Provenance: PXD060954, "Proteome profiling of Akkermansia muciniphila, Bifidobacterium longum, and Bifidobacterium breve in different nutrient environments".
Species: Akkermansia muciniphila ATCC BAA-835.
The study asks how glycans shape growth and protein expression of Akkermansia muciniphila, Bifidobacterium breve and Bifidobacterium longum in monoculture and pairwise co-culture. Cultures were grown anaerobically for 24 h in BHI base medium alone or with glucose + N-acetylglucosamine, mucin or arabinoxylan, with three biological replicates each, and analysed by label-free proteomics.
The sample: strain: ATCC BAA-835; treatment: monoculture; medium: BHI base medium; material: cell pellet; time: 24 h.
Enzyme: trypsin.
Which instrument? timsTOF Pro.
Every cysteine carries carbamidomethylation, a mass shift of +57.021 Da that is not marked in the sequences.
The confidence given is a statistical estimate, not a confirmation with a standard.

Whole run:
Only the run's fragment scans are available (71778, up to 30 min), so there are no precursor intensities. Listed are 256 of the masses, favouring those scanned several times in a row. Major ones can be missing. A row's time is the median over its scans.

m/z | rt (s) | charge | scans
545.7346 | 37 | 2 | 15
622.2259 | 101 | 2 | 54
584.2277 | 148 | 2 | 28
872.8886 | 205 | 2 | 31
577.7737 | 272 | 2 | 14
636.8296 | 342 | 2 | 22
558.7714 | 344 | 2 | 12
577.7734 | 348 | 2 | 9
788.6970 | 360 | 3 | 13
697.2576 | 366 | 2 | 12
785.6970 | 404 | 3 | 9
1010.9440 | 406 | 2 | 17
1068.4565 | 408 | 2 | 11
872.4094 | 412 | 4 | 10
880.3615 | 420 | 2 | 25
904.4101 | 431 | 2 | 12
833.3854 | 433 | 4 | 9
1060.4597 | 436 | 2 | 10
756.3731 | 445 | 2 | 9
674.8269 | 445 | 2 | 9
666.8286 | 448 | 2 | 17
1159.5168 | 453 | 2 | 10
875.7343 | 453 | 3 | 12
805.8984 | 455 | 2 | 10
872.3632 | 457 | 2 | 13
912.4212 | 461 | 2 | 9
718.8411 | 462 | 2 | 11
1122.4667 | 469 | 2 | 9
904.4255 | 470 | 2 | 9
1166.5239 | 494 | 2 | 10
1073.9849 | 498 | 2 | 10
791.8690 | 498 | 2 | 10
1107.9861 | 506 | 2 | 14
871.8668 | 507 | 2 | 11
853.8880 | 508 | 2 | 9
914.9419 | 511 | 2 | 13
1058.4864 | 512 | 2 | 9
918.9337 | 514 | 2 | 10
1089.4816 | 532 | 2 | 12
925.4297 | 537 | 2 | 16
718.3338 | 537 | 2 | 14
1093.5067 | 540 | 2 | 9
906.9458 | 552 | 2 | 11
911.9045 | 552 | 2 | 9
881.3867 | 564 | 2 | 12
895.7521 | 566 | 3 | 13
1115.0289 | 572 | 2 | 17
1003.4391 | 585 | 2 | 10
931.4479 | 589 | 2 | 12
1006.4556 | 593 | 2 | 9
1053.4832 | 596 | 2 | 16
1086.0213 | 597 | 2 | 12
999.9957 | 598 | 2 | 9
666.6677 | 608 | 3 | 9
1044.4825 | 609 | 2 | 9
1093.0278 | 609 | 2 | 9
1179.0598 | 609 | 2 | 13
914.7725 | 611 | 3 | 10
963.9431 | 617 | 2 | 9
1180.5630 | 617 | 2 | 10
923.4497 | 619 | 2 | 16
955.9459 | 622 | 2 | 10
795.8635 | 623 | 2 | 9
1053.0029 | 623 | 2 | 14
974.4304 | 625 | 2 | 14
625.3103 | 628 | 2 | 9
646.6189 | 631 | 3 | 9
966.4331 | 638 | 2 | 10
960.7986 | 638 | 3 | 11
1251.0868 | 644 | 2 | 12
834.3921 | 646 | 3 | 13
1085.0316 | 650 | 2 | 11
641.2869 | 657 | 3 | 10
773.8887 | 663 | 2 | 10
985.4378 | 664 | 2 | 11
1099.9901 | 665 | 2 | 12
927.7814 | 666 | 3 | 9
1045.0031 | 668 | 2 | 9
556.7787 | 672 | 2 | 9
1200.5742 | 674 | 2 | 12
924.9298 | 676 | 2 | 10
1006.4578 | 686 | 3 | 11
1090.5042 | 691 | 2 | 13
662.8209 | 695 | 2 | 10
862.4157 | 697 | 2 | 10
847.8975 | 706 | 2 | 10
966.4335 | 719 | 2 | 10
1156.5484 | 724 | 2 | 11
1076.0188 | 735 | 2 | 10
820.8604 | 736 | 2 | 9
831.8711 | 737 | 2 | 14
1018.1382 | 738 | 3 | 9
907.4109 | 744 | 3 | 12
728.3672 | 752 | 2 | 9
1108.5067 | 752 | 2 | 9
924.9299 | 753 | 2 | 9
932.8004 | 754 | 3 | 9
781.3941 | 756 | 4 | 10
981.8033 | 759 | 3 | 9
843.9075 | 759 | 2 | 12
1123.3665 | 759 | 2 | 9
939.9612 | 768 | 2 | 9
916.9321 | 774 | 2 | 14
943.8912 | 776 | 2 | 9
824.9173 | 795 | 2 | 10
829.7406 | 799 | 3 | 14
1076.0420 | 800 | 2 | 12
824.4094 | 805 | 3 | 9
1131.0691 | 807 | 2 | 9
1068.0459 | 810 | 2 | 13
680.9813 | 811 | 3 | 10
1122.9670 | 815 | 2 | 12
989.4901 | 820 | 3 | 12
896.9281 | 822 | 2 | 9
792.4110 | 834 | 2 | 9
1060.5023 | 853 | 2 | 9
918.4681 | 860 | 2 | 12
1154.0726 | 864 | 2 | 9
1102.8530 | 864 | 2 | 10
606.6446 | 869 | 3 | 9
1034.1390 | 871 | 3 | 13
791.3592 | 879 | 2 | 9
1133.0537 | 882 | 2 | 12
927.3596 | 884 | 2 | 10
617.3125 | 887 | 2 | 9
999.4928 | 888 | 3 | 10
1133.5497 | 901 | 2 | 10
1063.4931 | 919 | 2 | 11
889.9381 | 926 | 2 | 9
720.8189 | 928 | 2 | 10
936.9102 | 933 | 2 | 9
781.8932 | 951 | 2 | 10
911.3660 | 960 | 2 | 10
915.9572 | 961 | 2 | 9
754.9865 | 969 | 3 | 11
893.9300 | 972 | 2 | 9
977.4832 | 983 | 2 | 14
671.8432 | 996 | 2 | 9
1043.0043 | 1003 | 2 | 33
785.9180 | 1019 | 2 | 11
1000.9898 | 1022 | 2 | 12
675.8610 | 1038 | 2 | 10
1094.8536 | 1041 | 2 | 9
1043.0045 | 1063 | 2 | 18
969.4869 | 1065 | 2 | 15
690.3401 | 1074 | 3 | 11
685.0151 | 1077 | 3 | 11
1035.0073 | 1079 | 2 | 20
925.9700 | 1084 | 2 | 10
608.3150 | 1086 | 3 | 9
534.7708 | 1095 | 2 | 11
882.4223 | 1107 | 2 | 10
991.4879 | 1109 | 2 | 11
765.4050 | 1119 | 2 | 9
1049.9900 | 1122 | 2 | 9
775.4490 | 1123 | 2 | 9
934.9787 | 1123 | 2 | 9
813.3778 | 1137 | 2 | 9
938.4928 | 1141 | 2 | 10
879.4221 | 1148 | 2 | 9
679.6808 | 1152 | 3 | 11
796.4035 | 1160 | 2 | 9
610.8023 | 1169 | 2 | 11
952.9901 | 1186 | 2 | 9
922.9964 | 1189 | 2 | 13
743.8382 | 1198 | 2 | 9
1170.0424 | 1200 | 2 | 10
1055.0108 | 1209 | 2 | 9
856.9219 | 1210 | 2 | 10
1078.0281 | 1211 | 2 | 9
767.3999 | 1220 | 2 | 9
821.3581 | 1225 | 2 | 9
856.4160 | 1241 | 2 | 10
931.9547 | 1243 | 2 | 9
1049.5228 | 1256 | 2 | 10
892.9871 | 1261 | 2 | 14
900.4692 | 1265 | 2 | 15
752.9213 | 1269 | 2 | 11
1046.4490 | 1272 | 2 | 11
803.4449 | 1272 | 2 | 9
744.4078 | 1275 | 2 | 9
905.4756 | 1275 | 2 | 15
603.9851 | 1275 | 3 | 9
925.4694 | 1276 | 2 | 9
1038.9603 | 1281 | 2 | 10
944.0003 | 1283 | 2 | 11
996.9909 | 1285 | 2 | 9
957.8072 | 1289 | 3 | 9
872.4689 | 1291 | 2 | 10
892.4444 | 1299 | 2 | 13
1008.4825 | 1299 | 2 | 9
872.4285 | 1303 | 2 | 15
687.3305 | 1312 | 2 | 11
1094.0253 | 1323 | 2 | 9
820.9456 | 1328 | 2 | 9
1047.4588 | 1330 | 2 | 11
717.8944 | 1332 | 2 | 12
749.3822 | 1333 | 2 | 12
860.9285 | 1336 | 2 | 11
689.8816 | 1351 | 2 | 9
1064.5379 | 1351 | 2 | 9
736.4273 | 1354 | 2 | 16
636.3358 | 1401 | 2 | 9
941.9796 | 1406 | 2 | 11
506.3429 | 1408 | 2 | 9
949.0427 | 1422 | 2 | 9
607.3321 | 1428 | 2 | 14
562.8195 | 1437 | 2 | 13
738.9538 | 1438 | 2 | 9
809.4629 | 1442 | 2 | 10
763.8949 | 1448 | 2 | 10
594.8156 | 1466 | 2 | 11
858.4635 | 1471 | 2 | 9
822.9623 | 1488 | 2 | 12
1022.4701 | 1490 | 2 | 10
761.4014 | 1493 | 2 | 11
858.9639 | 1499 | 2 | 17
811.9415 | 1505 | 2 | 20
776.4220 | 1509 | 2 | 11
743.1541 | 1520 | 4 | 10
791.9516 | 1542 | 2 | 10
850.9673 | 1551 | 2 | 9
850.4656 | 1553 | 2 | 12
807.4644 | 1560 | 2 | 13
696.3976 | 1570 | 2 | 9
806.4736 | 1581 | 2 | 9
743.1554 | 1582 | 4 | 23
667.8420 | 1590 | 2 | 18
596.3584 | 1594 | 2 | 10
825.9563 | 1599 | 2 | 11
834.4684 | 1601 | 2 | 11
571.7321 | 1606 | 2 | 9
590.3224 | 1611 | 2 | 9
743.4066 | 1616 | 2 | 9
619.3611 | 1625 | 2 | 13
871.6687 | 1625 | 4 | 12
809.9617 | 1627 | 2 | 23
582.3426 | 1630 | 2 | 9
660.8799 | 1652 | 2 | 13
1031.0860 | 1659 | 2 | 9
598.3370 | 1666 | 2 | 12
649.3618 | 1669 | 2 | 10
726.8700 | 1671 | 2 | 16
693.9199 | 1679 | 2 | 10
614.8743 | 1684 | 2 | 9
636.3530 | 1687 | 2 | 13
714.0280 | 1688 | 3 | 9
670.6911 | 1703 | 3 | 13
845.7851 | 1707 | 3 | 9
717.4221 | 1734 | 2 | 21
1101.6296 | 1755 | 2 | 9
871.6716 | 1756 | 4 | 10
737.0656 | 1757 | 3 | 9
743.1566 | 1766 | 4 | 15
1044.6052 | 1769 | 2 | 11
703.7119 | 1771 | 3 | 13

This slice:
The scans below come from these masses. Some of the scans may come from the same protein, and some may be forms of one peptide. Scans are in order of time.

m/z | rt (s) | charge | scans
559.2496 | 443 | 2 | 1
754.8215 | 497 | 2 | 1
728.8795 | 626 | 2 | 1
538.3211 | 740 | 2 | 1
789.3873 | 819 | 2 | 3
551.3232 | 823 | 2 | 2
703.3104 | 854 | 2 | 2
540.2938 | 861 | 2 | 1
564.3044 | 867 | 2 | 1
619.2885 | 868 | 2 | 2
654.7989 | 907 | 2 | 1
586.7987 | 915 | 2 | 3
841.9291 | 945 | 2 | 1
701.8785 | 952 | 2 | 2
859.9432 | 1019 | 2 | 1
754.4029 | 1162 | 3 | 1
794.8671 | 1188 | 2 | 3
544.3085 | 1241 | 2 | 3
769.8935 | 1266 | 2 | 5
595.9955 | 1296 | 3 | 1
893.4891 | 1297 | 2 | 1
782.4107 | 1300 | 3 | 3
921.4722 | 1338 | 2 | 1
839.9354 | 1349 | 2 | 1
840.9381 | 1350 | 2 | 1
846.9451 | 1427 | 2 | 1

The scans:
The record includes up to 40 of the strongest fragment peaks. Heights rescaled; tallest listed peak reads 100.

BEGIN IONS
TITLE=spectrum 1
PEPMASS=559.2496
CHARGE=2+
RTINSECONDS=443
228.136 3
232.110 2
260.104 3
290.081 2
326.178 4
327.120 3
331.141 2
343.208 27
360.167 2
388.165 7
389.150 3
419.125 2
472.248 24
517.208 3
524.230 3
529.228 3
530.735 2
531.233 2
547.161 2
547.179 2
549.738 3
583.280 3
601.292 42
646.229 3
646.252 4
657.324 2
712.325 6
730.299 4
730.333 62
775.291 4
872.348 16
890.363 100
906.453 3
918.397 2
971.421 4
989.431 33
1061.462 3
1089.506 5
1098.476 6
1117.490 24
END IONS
Fragment matches: 228.136 (b(3)), 232.110 (internal-VC-CO), 260.104 (internal-VC), 290.081 (internal-CE), 326.178 (y(3)-NH3), 331.141 (internal-AVC), 343.208 (y(3)), 360.167 (a(4)), 388.165 (b(4)), 389.150 (internal-VCE), 419.125 (internal-CEE), 472.248 (y(4)), 517.208 (b(5)), 530.735 (y(9)++), 583.280 (y(5)-H2O), 601.292 (y(5)), 646.252 (b(6)), 712.325 (y(6)-H2O), 730.333 (y(6)), 775.291 (b(7)), 872.348 (b(8)), 890.363 (y(7)), 971.421 (y(8)-H2O), 989.431 (y(8)), 1117.490 (parent)
Hits:
1. GAVCEEEPAR: 99%

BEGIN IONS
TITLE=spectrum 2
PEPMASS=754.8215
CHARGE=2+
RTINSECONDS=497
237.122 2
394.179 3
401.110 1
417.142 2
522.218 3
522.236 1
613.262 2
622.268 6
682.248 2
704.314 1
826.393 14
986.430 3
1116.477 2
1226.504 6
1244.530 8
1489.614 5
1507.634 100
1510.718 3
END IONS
Fragment matches: 237.122 (a(2)), 522.218 (b(4)), 613.262 (y(10)-H2O++), 622.268 (y(10)++), 682.248 (b(5)), 826.393 (y(7)), 986.430 (y(8)), 1226.504 (y(10)-NH3), 1507.634 (parent)
Hits:
1. TYQECPSCHGLR picked at isotope +1: 90%

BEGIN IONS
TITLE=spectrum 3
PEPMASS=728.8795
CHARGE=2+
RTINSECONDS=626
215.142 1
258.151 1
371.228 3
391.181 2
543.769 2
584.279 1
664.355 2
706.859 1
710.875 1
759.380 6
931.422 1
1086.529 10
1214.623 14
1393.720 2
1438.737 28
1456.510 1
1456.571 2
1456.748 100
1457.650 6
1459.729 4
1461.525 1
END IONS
Fragment matches: 215.142 (a(2)), 371.228 (b(3)), 391.181 (y(3)), 543.769 (y(10)++), 664.355 (y(12)++), 759.380 (y(7)), 1086.529 (y(10)), 1214.623 (y(11)), 1456.748 (parent)
Hits:
1. EIKPETPGTIDEK: 90%

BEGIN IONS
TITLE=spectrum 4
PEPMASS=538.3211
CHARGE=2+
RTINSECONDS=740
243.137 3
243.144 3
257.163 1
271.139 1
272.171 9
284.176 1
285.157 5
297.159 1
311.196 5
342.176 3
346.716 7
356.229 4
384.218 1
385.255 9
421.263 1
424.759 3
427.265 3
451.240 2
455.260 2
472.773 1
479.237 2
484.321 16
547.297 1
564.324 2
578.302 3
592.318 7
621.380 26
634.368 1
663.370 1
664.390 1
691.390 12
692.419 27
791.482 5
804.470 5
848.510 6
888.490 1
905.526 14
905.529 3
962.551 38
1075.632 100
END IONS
Fragment matches: 271.139 (internal-GGGV), 272.171 (y(2)), 285.157 (b(4)), 311.196 (y(5)++), 346.716 (y(6)++), 356.229 (a(5)), 384.218 (b(5)), 385.255 (y(3)), 424.759 (y(8)++), 427.265 (a(6)), 455.260 (b(6)), 484.321 (y(4)), 564.324 (a(7)), 592.318 (b(7)), 621.380 (y(5)), 691.390 (b(8)), 692.419 (y(6)), 791.482 (y(7)), 804.470 (b(9)), 848.510 (y(8)), 905.529 (y(9)), 962.551 (y(10)), 1075.632 (parent)
Hits:
1. LGGGVAHVIPR: 99%

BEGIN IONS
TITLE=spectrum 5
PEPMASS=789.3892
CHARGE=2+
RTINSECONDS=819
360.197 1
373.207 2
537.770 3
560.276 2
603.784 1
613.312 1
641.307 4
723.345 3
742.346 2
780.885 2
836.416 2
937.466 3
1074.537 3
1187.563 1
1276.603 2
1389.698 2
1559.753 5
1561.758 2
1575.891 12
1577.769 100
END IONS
Fragment matches: 360.197 (y(3)), 373.207 (b(4)), 537.770 (y(9)++), 560.276 (y(5)), 613.312 (a(6)), 641.307 (b(6)), 723.345 (y(6)), 742.346 (b(7)), 780.885 (parent-NH3++), 836.416 (y(7)), 937.466 (y(8)), 1074.537 (y(9)), 1187.563 (y(10)-H2O), 1276.603 (y(11)), 1389.698 (y(12)), 1577.769 (parent)
Hits:
1. TSLAMHTLYAEGQR: 99%

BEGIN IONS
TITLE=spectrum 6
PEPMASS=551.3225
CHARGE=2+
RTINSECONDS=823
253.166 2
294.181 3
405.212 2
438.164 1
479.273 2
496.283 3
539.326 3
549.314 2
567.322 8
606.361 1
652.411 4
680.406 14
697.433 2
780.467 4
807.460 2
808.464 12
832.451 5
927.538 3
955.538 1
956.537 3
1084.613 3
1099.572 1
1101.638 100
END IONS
Fragment matches: 253.166 (b(2)-NH3), 294.181 (y(2)), 405.212 (y(3)-NH3), 496.283 (b(4)), 539.326 (a(5)), 549.314 (b(5)-H2O), 567.322 (b(5)), 606.361 (y(5)), 652.411 (a(6)), 680.406 (b(6)), 780.467 (a(7)), 808.464 (b(7)), 832.451 (y(7)), 927.538 (a(8)), 955.538 (b(8)), 1101.638 (parent)
Hits:
1. LRPEALQFK: 99%

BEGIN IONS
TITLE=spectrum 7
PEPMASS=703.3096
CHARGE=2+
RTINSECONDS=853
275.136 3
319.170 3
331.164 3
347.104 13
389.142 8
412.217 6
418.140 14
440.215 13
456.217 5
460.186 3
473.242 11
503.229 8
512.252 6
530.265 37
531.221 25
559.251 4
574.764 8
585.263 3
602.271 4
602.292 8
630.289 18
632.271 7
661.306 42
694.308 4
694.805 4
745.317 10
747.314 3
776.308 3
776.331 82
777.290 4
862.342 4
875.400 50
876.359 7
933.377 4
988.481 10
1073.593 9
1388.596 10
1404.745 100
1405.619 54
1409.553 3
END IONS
Fragment matches: 319.170 (y(3)), 418.140 (b(4)), 456.217 (y(5)-NH3), 460.186 (internal-ADCL), 473.242 (y(5)), 503.229 (a(5)), 512.252 (y(6)-H2O), 530.265 (y(6)), 531.221 (b(5)), 574.764 (y(11)++), 602.292 (a(6)), 630.289 (b(6)), 632.271 (y(12)++), 661.306 (y(7)), 694.308 (parent-H2O++), 694.805 (parent-NH3++), 745.317 (b(7)), 776.331 (y(8)), 875.400 (y(9)), 876.359 (b(8)), 933.377 (b(9)), 988.481 (y(10)), 1405.619 (parent)
Hits:
1. AADCLVDMGPGSGR: 99%

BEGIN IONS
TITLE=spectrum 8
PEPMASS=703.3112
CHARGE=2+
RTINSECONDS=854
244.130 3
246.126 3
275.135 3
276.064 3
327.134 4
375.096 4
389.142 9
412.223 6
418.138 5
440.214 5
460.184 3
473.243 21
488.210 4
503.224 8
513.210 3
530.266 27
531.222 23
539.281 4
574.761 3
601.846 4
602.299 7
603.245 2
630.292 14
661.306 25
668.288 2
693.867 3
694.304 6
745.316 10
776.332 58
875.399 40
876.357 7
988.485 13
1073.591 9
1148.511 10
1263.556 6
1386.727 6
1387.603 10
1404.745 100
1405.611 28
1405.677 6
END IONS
The same precursor as scan 7 and at about the same time. Recurring here: scan 7's b(8), y(5), y(6), y(7), y(8), y(9), y(10) and y(11)++.
Fragment matches: 276.064 (internal-DC), 418.138 (b(4)), 460.184 (internal-ADCL), 473.243 (y(5)), 503.224 (a(5)), 513.210 (b(5)-H2O), 530.266 (y(6)), 531.222 (b(5)), 574.761 (y(11)++), 602.299 (a(6)), 630.292 (b(6)), 661.306 (y(7)), 694.304 (parent-H2O++), 745.316 (b(7)), 776.332 (y(8)), 875.399 (y(9)), 876.357 (b(8)), 988.485 (y(10)), 1148.511 (y(11)), 1405.611 (parent)
Hits:
1. AADCLVDMGPGSGR: 99%

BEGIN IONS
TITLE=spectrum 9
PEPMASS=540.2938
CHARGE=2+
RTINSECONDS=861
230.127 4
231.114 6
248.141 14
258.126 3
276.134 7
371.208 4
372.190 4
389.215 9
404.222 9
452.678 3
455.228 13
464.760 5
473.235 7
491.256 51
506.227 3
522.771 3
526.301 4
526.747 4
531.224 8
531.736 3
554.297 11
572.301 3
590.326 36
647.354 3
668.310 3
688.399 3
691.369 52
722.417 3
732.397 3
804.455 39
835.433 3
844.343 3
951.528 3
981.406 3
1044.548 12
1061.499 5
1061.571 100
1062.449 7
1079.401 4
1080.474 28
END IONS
Fragment matches: 248.141 (a(2)), 258.126 (b(2)-H2O), 276.134 (b(2)), 371.208 (b(3)-H2O), 372.190 (b(3)-NH3), 389.215 (b(3)), 404.222 (y(4)), 473.235 (b(4)-NH3), 491.256 (y(5)), 572.301 (b(5)-NH3), 590.326 (y(6)), 691.369 (y(7)), 804.455 (y(8)), 951.528 (y(9))
Hits:
1. QFLTVSGATR: 99%

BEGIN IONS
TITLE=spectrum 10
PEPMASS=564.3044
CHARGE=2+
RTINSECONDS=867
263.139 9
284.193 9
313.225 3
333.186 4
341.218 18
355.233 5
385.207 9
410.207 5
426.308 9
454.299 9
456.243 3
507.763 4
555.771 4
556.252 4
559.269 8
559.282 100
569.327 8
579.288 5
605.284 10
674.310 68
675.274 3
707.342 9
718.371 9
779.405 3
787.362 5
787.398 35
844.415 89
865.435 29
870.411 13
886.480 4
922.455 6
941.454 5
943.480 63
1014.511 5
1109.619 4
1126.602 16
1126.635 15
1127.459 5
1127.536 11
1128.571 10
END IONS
Fragment matches: 284.193 (b(3)), 313.225 (a(4)), 333.186 (y(3)), 341.218 (b(4)), 385.207 (internal-VGID), 426.308 (a(5)), 454.299 (b(5)), 507.763 (y(10)++), 559.282 (y(5)), 569.327 (b(6)), 674.310 (y(6)), 787.398 (y(7)), 844.415 (y(8)), 943.480 (y(9)), 1014.511 (y(10))
Hits:
1. LAVGIDPETGR: 99%
Looks chimeric with: YVFIENASGK (2+), giving 263.139 (b(2)), 410.207 (b(3)), 605.284 (y(6)), 718.371 (y(7)), 865.435 (y(8))

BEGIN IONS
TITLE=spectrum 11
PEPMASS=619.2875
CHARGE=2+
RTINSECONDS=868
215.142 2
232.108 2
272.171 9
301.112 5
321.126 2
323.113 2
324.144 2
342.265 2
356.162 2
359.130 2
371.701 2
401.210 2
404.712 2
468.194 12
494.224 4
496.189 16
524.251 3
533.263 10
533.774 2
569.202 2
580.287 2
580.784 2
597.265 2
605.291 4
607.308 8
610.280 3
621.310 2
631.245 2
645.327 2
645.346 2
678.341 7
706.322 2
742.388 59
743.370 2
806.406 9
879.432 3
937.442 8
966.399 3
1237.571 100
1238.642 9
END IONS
Fragment matches: 272.171 (y(2)), 359.130 (b(3)), 371.701 (y(6)++), 401.210 (y(3)), 468.194 (a(4)), 496.189 (b(4)), 524.251 (y(8)-H2O++), 533.263 (y(8)++), 610.280 (parent-H2O++), 645.346 (y(5)), 706.322 (b(6)), 742.388 (y(6)), 879.432 (y(7)), 966.399 (b(8)), 1237.571 (parent)
Hits:
1. GDWHPLMEPR: 90%

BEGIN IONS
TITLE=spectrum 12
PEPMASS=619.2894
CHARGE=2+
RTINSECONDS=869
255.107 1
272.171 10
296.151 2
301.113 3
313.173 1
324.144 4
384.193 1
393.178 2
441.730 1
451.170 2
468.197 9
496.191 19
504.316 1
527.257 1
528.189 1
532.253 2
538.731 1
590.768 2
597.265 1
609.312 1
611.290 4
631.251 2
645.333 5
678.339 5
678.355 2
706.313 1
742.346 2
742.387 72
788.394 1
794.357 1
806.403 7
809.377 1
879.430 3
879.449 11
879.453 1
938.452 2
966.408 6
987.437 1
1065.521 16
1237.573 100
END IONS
Same precursor as scan 11 and at about the same time. Recurring here: scan 11's b(4), b(8), y(2), y(5), y(6) and y(7).
Fragment matches: 272.171 (y(2)), 296.151 (internal-WH-CO), 324.144 (internal-WH), 468.197 (a(4)), 496.191 (b(4)), 532.253 (y(4)), 645.333 (y(5)), 742.387 (y(6)), 879.449 (y(7)), 966.408 (b(8)), 1065.521 (y(8)), 1237.573 (parent)
Hits:
1. GDWHPLMEPR: 99%

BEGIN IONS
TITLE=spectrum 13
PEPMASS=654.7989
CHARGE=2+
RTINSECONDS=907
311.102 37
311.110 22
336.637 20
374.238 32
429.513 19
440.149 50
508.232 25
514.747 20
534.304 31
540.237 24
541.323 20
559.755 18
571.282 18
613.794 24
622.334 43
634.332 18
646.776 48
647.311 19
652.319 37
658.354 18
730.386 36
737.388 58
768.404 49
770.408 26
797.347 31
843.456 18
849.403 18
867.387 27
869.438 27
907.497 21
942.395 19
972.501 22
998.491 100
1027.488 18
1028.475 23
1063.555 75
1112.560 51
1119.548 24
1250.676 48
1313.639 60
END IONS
Fragment matches: 311.110 (b(2)), 440.149 (b(3)), 534.304 (y(4)), 768.404 (y(6)), 998.491 (y(8))
Hits:
1. YM[Oxidation]ETFSPYVR: 90%

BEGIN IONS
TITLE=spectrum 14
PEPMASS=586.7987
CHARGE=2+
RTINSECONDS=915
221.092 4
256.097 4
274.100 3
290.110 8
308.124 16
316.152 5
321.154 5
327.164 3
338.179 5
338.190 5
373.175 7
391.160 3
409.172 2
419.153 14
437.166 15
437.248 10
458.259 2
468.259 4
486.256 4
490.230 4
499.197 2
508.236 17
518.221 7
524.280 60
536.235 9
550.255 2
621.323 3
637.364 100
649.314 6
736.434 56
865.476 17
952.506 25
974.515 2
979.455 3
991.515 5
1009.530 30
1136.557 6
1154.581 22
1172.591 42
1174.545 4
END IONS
Fragment matches: 221.092 (b(2)), 290.110 (b(3)-H2O), 308.124 (b(3)), 316.152 (internal-SEV), 321.154 (y(2)-NH3), 338.179 (y(2)), 409.172 (a(4)), 419.153 (b(4)-H2O), 437.166 (b(4)), 437.248 (y(3)), 508.236 (a(5)), 518.221 (b(5)-H2O), 524.280 (y(4)), 536.235 (b(5)), 621.323 (a(6)), 637.364 (y(5)), 649.314 (b(6)), 736.434 (y(6)), 865.476 (y(7)), 952.506 (y(8)), 991.515 (y(9)-H2O), 1009.530 (y(9)), 1172.591 (parent)
Hits:
1. YGSEVLSVYR: 99%

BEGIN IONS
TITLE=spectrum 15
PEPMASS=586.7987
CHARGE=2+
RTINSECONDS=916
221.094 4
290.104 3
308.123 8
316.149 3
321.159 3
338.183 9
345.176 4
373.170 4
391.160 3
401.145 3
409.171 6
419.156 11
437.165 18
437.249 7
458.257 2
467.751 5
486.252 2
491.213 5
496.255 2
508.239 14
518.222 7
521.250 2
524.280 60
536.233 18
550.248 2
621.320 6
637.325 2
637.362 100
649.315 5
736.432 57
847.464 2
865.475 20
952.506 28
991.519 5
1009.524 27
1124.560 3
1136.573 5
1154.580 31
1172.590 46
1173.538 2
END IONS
The same precursor as scan 14 and at about the same time. Recurring here: that scan's y(2), y(3), y(4), y(5), y(6), y(7), y(8) and y(9).
Fragment matches: 221.094 (b(2)), 308.123 (b(3)), 316.149 (internal-SEV), 338.183 (y(2)), 373.170 (internal-GSEV), 409.171 (a(4)), 419.156 (b(4)-H2O), 437.165 (b(4)), 437.249 (y(3)), 467.751 (y(8)-H2O++), 508.239 (a(5)), 518.222 (b(5)-H2O), 524.280 (y(4)), 536.233 (b(5)), 621.320 (a(6)), 637.362 (y(5)), 649.315 (b(6)), 736.432 (y(6)), 847.464 (y(7)-H2O), 865.475 (y(7)), 952.506 (y(8)), 991.519 (y(9)-H2O), 1009.524 (y(9)), 1172.590 (parent)
Hits:
1. YGSEVLSVYR: 99%

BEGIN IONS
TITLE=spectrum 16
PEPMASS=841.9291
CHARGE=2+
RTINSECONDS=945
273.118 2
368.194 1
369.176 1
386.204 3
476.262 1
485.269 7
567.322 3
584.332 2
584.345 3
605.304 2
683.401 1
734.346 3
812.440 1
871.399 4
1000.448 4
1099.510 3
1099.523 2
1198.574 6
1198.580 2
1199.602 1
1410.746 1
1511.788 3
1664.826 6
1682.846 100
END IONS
Fragment matches: 273.118 (b(3)), 368.194 (b(4)-H2O), 369.176 (b(4)-NH3), 386.204 (b(4)), 476.262 (y(4)), 485.269 (b(5)), 567.322 (b(6)-NH3), 584.345 (b(6)), 605.304 (y(5)), 683.401 (b(7)), 734.346 (y(6)), 812.440 (b(8)), 871.399 (y(7)), 1000.448 (y(8)), 1099.523 (y(9)), 1198.580 (y(10)), 1410.746 (y(12)), 1511.788 (y(13)), 1682.846 (parent)
Hits:
1. GNTLVVVEHEEAVMR: 99%

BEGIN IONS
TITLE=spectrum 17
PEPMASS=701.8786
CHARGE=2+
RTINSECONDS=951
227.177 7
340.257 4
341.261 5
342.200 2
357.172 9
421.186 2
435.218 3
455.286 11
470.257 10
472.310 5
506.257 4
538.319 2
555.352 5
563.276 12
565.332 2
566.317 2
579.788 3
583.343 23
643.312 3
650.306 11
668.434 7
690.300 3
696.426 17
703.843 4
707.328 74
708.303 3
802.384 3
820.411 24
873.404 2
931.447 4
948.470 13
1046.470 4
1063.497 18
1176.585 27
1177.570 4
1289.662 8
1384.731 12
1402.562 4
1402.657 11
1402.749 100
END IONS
Fragment matches: 227.177 (b(2)), 340.257 (b(3)), 342.200 (internal-LLD), 357.172 (internal-LDQ), 435.218 (y(4)), 455.286 (b(4)), 470.257 (internal-LLDQ), 506.257 (y(5)), 555.352 (a(5)), 563.276 (y(6)), 565.332 (b(5)-H2O), 566.317 (b(5)-NH3), 579.788 (y(12)-H2O++), 583.343 (b(5)), 650.306 (y(7)), 668.434 (a(6)), 690.300 (y(8)-NH3), 696.426 (b(6)), 707.328 (y(8)), 820.411 (y(9)), 931.447 (y(10)-NH3), 948.470 (y(10)), 1046.470 (y(11)-NH3), 1063.497 (y(11)), 1176.585 (y(12)), 1289.662 (y(13)), 1402.749 (parent)
Hits:
1. ILLDQIGSGANSSK: 99%

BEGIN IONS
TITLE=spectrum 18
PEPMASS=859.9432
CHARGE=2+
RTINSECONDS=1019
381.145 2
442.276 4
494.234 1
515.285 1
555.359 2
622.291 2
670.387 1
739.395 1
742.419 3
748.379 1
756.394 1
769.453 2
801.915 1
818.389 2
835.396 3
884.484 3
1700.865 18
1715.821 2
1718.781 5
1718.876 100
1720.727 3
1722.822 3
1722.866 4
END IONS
Fragment matches: 381.145 (b(3)), 442.276 (y(4)), 494.234 (b(4)), 555.359 (y(5)), 622.291 (b(5)), 670.387 (y(6)), 769.453 (y(7)), 835.396 (b(7)), 884.484 (y(8)), 1718.876 (parent)
Hits:
1. EHNLQNVDVDIPLGR: 90%

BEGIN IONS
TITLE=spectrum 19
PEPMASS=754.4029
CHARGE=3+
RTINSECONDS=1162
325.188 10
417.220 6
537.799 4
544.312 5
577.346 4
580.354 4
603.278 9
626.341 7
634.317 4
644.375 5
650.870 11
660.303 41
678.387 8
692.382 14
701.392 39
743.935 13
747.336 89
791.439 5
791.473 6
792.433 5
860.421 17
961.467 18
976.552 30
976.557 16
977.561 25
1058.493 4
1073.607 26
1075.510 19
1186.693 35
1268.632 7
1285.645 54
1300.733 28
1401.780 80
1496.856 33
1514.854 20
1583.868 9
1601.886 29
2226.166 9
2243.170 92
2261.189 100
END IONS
Fragment matches: 325.188 (internal-PLN), 417.220 (y(3)), 577.346 (b(6)), 603.278 (y(5)), 634.317 (y(12)-H2O++), 650.870 (b(13)++), 660.303 (y(6)), 678.387 (b(7)), 692.382 (b(14)-H2O++), 701.392 (b(14)++), 747.336 (y(7)), 791.473 (b(8)), 860.421 (y(8)), 961.467 (y(9)), 976.557 (b(10)), 1058.493 (y(10)-NH3), 1073.607 (b(11)), 1075.510 (y(10)), 1186.693 (b(12)), 1268.632 (y(12)-NH3), 1285.645 (y(12)), 1300.733 (b(13)), 1401.780 (b(14)), 1496.856 (b(15)-H2O), 1514.854 (b(15)), 1583.868 (b(16)-H2O), 1601.886 (b(16)), 2261.189 (parent)
Hits:
1. VGLGHLTLGQPLNTLSGGENQR: 99%

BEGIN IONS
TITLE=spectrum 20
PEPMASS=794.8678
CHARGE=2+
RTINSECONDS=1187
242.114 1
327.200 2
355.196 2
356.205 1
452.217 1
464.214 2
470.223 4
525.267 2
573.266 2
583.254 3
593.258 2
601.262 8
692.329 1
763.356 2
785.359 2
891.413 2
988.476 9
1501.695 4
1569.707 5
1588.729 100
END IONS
Fragment matches: 593.258 (b(6)), 692.329 (y(12)-NH3++), 1501.695 (y(13)), 1588.729 (parent)
Hits:
1. STVGTM[Oxidation]TGLNDYWK: 60%
2. none of these: 40%

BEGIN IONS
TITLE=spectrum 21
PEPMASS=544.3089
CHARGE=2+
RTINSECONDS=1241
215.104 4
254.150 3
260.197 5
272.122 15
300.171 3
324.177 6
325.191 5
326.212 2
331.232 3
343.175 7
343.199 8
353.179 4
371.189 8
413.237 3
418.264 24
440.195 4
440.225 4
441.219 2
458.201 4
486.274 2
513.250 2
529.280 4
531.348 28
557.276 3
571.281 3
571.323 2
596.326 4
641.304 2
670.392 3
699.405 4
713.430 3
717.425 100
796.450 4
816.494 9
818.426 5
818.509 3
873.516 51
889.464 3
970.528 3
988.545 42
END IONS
Fragment matches: 215.104 (b(2)), 260.197 (y(2)), 272.122 (b(3)), 300.171 (internal-WL), 331.232 (y(3)), 343.175 (internal-GVW), 353.179 (b(4)-H2O), 371.189 (b(4)), 418.264 (y(4)), 458.201 (internal-DGVW), 531.348 (y(5)), 557.276 (b(5)), 717.425 (y(6)), 816.494 (y(7)), 873.516 (y(8)), 970.528 (y(9)-H2O), 988.545 (y(9))
Hits:
1. VDGVWLSALK: 99%

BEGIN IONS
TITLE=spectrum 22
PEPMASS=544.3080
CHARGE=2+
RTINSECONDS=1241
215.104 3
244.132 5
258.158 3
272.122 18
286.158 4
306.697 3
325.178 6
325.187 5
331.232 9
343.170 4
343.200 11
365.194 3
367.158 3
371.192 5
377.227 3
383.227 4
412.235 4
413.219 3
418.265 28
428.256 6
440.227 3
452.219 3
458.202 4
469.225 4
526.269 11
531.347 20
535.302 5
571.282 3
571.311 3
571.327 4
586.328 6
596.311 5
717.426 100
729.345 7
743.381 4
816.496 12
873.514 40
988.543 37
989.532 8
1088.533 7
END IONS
The same precursor as scan 21 and at about the same time. Recurring here: that scan's b(4), y(3), y(4), y(5), y(6), y(7), y(8) and y(9).
Fragment matches: 215.104 (b(2)), 272.122 (b(3)), 331.232 (y(3)), 371.192 (b(4)), 418.265 (y(4)), 428.256 (y(8)-H2O++), 458.202 (internal-DGVW), 531.347 (y(5)), 535.302 (parent-H2O++), 717.426 (y(6)), 816.496 (y(7)), 873.514 (y(8)), 988.543 (y(9))
Hits:
1. VDGVWLSALK: 99%

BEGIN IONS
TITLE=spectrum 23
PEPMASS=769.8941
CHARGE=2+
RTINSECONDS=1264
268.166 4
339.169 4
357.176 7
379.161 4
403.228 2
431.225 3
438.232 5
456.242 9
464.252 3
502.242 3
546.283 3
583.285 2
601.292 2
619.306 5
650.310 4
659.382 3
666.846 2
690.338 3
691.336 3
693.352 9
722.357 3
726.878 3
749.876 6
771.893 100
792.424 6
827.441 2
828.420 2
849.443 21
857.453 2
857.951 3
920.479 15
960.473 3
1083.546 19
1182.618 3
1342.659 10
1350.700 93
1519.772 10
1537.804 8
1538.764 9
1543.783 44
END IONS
Fragment matches: 268.166 (internal-PAV), 339.169 (b(4)-H2O), 357.176 (b(4)), 431.225 (internal-PAVY), 438.232 (b(5)-H2O), 456.242 (b(5)), 546.283 (y(4)), 601.292 (b(6)-H2O), 619.306 (b(6)), 666.846 (y(12)-H2O++), 690.338 (b(7)), 693.352 (y(5)), 792.424 (y(6)), 828.420 (b(9)-H2O), 849.443 (y(7)), 920.479 (y(8)), 1083.546 (y(9)), 1182.618 (y(10)), 1350.700 (y(12))
Hits:
1. STPAVYAGVFEEIR: 99%
Looks chimeric with: TYNITGVPAMVVVDADGKELGR (3+), giving 379.161 (b(3)), 650.310 (b(6)), 659.382 (y(6)), 960.473 (y(9))

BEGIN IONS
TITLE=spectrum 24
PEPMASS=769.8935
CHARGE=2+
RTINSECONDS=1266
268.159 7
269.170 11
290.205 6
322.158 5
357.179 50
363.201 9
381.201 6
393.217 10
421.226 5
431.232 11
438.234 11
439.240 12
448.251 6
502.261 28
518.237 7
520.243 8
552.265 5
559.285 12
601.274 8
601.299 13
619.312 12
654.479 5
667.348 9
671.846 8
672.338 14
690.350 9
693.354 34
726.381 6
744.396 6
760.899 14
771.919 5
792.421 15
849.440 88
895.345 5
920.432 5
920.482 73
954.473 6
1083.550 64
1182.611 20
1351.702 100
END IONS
The same precursor as scan 23 and at about the same time. Shared peaks include scan 23's b(6), b(7), y(5), y(6), y(7), y(8), y(9) and y(10).
Fragment matches: 357.179 (b(4)), 431.232 (internal-PAVY), 438.234 (b(5)-H2O), 559.285 (internal-PAVYAG), 601.299 (b(6)-H2O), 619.312 (b(6)), 667.348 (y(12)-NH3++), 672.338 (b(7)-H2O), 690.350 (b(7)), 693.354 (y(5)), 726.381 (y(13)++), 760.899 (parent-H2O++), 792.421 (y(6)), 849.440 (y(7)), 920.482 (y(8)), 1083.550 (y(9)), 1182.611 (y(10))
Hits:
1. STPAVYAGVFEEIR: 99%

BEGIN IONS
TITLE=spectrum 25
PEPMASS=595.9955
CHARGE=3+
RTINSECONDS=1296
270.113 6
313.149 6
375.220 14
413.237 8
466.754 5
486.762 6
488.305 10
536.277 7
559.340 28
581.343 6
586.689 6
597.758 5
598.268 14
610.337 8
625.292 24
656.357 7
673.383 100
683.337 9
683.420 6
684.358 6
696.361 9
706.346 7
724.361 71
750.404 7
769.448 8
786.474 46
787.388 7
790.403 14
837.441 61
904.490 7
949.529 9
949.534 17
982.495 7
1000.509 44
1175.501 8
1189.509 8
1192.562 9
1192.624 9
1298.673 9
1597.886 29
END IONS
Fragment matches: 313.149 (b(6)++), 375.220 (y(3)), 413.237 (internal-ALVE), 466.754 (y(8)-NH3++), 488.305 (y(4)), 559.340 (y(5)), 581.343 (y(10)++), 625.292 (b(6)), 656.357 (y(6)-NH3), 673.383 (y(6)), 696.361 (a(7)), 706.346 (b(7)-H2O), 724.361 (b(7)), 769.448 (y(7)-NH3), 786.474 (y(7)), 837.441 (b(8)), 949.534 (y(8)), 982.495 (b(9)-H2O), 1000.509 (b(9)), 1298.673 (b(12)), 1597.886 (y(14))
Hits:
1. STLAHDVLYLNALVEK: 99%

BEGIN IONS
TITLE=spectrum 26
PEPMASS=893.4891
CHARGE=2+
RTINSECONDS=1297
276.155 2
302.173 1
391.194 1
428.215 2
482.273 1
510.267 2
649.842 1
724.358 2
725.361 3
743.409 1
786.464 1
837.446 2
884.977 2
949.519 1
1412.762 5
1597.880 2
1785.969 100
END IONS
The same neutral mass as scan 25, at another charge and at about the same time. Recurring here: scan 25's b(7), b(8), y(7), y(8) and y(14).
Fragment matches: 276.155 (y(2)), 302.173 (b(3)), 482.273 (a(5)), 510.267 (b(5)), 649.842 (b(12)++), 724.358 (b(7)), 786.464 (y(7)), 837.446 (b(8)), 884.977 (parent-NH3++), 949.519 (y(8)), 1597.880 (y(14)), 1785.969 (parent)
Hits:
1. STLAHDVLYLNALVEK: 90%

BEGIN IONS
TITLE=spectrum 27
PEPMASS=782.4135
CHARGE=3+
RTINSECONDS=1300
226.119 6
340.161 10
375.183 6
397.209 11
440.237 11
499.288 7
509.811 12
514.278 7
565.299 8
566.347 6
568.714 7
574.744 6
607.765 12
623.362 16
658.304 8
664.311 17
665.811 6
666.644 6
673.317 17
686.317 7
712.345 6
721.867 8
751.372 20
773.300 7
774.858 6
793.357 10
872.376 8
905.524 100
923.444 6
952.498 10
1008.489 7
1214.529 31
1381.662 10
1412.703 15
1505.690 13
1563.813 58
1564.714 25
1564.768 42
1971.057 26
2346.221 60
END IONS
Fragment matches: 440.237 (y(3)), 509.811 (y(9)++), 566.347 (y(10)++), 607.765 (b(11)++), 623.362 (y(11)++), 664.311 (b(12)++), 686.317 (b(6)), 712.345 (b(13)-NH3++), 872.376 (b(8)), 905.524 (y(8)), 1214.529 (b(11)), 1971.057 (y(18))
Hits:
1. MDKPDVDAVENILPAIALHQR: 90%

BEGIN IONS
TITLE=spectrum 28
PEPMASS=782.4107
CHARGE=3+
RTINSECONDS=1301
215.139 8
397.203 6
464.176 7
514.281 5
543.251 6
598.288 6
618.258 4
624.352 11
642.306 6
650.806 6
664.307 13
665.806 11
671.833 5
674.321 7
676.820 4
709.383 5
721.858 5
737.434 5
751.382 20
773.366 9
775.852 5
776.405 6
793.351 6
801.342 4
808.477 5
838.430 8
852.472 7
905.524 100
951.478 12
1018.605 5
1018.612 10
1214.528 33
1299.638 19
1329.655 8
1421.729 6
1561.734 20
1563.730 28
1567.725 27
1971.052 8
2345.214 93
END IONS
The same precursor as scan 27 and at about the same time. The peaks in common include that scan's b(11), b(12)++, y(8) and y(18).
Fragment matches: 624.352 (y(5)), 664.307 (b(12)++), 737.434 (y(6)), 776.405 (parent-H2O+++), 801.342 (b(7)), 808.477 (y(7)), 905.524 (y(8)), 1018.612 (y(9)), 1214.528 (b(11)), 1971.052 (y(18)), 2345.214 (parent)
Hits:
1. MDKPDVDAVENILPAIALHQR: 90%

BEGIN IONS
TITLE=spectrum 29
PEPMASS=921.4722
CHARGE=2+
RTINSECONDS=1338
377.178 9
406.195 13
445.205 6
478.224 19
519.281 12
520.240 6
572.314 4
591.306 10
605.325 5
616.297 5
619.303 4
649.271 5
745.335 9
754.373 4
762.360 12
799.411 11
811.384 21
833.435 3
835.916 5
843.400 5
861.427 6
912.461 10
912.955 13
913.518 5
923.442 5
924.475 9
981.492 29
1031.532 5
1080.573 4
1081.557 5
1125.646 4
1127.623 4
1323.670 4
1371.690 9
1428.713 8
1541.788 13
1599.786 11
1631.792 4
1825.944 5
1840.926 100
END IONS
Fragment matches: 377.178 (y(3)), 406.195 (b(3)), 478.224 (y(4)), 519.281 (b(4)), 520.240 (internal-EYLN), 591.306 (y(5)), 616.297 (b(5)-NH3), 745.335 (b(6)-NH3), 754.373 (y(6)), 762.360 (b(6)), 811.384 (y(7)), 833.435 (a(7)), 861.427 (b(7)), 912.461 (parent-H2O++), 912.955 (parent-NH3++), 924.475 (y(8)), 981.492 (y(9)), 1031.532 (b(9)), 1080.573 (y(10)), 1323.670 (y(12)), 1599.786 (y(14))
Hits:
1. LEYLNEVGLGYLTSDR: 90%
Looks chimeric with: GIEIGPVDM[Oxidation]LIDSNVPR (2+), giving 572.314 (y(5)), 1371.690 (y(12)), 1428.713 (y(13)), 1541.788 (y(14))

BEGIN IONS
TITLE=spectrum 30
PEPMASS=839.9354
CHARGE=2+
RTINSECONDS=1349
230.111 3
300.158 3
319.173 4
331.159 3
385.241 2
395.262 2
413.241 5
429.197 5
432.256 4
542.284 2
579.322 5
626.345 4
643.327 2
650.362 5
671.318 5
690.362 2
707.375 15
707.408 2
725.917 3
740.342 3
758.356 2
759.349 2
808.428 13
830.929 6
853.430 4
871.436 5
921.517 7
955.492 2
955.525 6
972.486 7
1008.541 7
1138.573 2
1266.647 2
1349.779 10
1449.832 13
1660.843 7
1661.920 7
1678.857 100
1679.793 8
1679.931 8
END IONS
Fragment matches: 230.111 (internal-TGA), 300.158 (b(3)), 319.173 (y(3)), 385.241 (a(4)), 413.241 (b(4)), 429.197 (internal-GEIE), 432.256 (y(4)), 542.284 (b(5)), 579.322 (y(5)), 643.327 (a(6)), 650.362 (y(6)), 671.318 (b(6)), 690.362 (y(13)++), 707.375 (y(7)), 740.342 (b(7)-H2O), 758.356 (b(7)), 808.428 (y(8)), 830.929 (parent-H2O++), 853.430 (b(8)-H2O), 871.436 (b(8)), 921.517 (y(9)), 972.486 (b(9)), 1008.541 (y(10)), 1266.647 (y(12)), 1678.857 (parent)
Hits:
1. IGEIEESLTGAFLSGR: 99%

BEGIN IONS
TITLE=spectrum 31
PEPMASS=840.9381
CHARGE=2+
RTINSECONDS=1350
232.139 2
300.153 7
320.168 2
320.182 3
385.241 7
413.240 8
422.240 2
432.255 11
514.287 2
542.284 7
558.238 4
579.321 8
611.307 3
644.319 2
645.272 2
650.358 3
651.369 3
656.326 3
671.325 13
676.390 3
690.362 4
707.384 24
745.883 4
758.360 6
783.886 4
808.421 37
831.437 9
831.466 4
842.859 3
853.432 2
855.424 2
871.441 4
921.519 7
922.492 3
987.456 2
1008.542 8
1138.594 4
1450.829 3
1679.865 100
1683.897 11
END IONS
Fragment matches: 232.139 (y(2)), 300.153 (b(3)), 385.241 (a(4)), 413.240 (b(4)), 432.255 (y(4)), 514.287 (a(5)), 542.284 (b(5)), 579.321 (y(5)), 650.358 (y(6)), 671.325 (b(6)), 690.362 (y(13)++), 707.384 (y(7)), 745.883 (y(14)-H2O++), 758.360 (b(7)), 808.421 (y(8)), 831.437 (parent-NH3++), 853.432 (b(8)-H2O), 871.441 (b(8)), 921.519 (y(9)), 1008.542 (y(10))
Hits:
1. IGEIEESLTGAFLSGR picked at isotope +2: 99%

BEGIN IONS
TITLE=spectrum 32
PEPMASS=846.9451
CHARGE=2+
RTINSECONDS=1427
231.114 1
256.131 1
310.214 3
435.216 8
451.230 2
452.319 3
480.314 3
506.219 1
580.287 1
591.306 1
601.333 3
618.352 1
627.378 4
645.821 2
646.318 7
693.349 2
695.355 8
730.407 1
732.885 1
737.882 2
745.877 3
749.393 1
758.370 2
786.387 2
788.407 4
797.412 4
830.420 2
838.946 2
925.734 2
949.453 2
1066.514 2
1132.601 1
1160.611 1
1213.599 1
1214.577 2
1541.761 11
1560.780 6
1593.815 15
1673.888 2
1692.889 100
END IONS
Fragment matches: 310.214 (b(3)), 435.216 (y(5)), 452.319 (a(5)), 480.314 (b(5)), 591.306 (y(7)), 627.378 (b(6)), 788.407 (y(9)-NH3), 797.412 (y(16)++), 1066.514 (y(11)), 1213.599 (y(12)), 1593.815 (y(16)), 1692.889 (parent)
Hits:
1. VPLGLFTCLTGVSGSGK: 90%

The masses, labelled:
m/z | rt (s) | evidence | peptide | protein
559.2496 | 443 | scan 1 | GAVCEEEPAR | UvrABC system protein A (B2UPV5)
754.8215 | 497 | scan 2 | TYQECPSCHGLR picked at isotope +1 | UvrABC system protein A (B2UPV5)
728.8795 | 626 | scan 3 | EIKPETPGTIDEK | UvrABC system protein A (B2UPV5)
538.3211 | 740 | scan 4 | LGGGVAHVIPR | UvrABC system protein A (B2UPV5)
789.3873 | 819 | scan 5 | TSLAMHTLYAEGQR | UvrABC system protein A (B2UPV5)
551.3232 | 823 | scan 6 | LRPEALQFK | UvrABC system protein A (B2UPV5)
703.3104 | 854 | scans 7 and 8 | AADCLVDMGPGSGR | UvrABC system protein A (B2UPV5)
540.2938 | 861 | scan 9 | QFLTVSGATR | UvrABC system protein A (B2UPV5)
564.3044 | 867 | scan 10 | LAVGIDPETGR | UvrABC system protein A (B2UPV5)
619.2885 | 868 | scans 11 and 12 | GDWHPLMEPR | UvrABC system protein A (B2UPV5)
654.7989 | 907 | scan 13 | YM[Oxidation]ETFSPYVR | UvrABC system protein A (B2UPV5)
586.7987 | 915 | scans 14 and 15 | YGSEVLSVYR | UvrABC system protein A (B2UPV5)
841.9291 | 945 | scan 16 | GNTLVVVEHEEAVMR | UvrABC system protein A (B2UPV5)
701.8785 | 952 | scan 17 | ILLDQIGSGANSSK | UvrABC system protein A (B2UPV5)
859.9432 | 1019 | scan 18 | EHNLQNVDVDIPLGR | UvrABC system protein A (B2UPV5)
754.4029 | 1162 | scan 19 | VGLGHLTLGQPLNTLSGGENQR | UvrABC system protein A (B2UPV5)
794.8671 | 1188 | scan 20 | STVGTM[Oxidation]TGLNDYWK (uncertain) | UvrABC system protein A (B2UPV5), if the peptide is right
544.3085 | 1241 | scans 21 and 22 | VDGVWLSALK | UvrABC system protein A (B2UPV5)
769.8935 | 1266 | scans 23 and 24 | STPAVYAGVFEEIR | UvrABC system protein A (B2UPV5)
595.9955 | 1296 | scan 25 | STLAHDVLYLNALVEK | UvrABC system protein A (B2UPV5)
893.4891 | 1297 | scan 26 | STLAHDVLYLNALVEK | UvrABC system protein A (B2UPV5)
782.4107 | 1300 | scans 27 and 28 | MDKPDVDAVENILPAIALHQR | UvrABC system protein A (B2UPV5)
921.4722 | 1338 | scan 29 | LEYLNEVGLGYLTSDR | UvrABC system protein A (B2UPV5)
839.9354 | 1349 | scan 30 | IGEIEESLTGAFLSGR | UvrABC system protein A (B2UPV5)
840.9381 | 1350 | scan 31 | IGEIEESLTGAFLSGR picked at isotope +2 | UvrABC system protein A (B2UPV5)
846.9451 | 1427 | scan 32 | VPLGLFTCLTGVSGSGK | UvrABC system protein A (B2UPV5)

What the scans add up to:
- Scans 1, 2, 3, 4, 5, 6, 7, 8, 9, 10, 11, 12, 13, 14, 15, 16, 17, 18, 19, 21, 22, 23, 24, 25, 26, 27, 28, 29, 30, 31 and 32: 23 peptides of UvrABC system protein A (Amuc_2176, B2UPV5). These scans cover residues 16-30, 43-56, 58-67, 73-93, 120-143, 232-252, 255-264, 396-416, 462-477, 533-561, 575-590, 604-613, 623-665, 692-705, 764-773, 814-835 and 841-854 of its 1840 residues. Scan 20 may belong here too.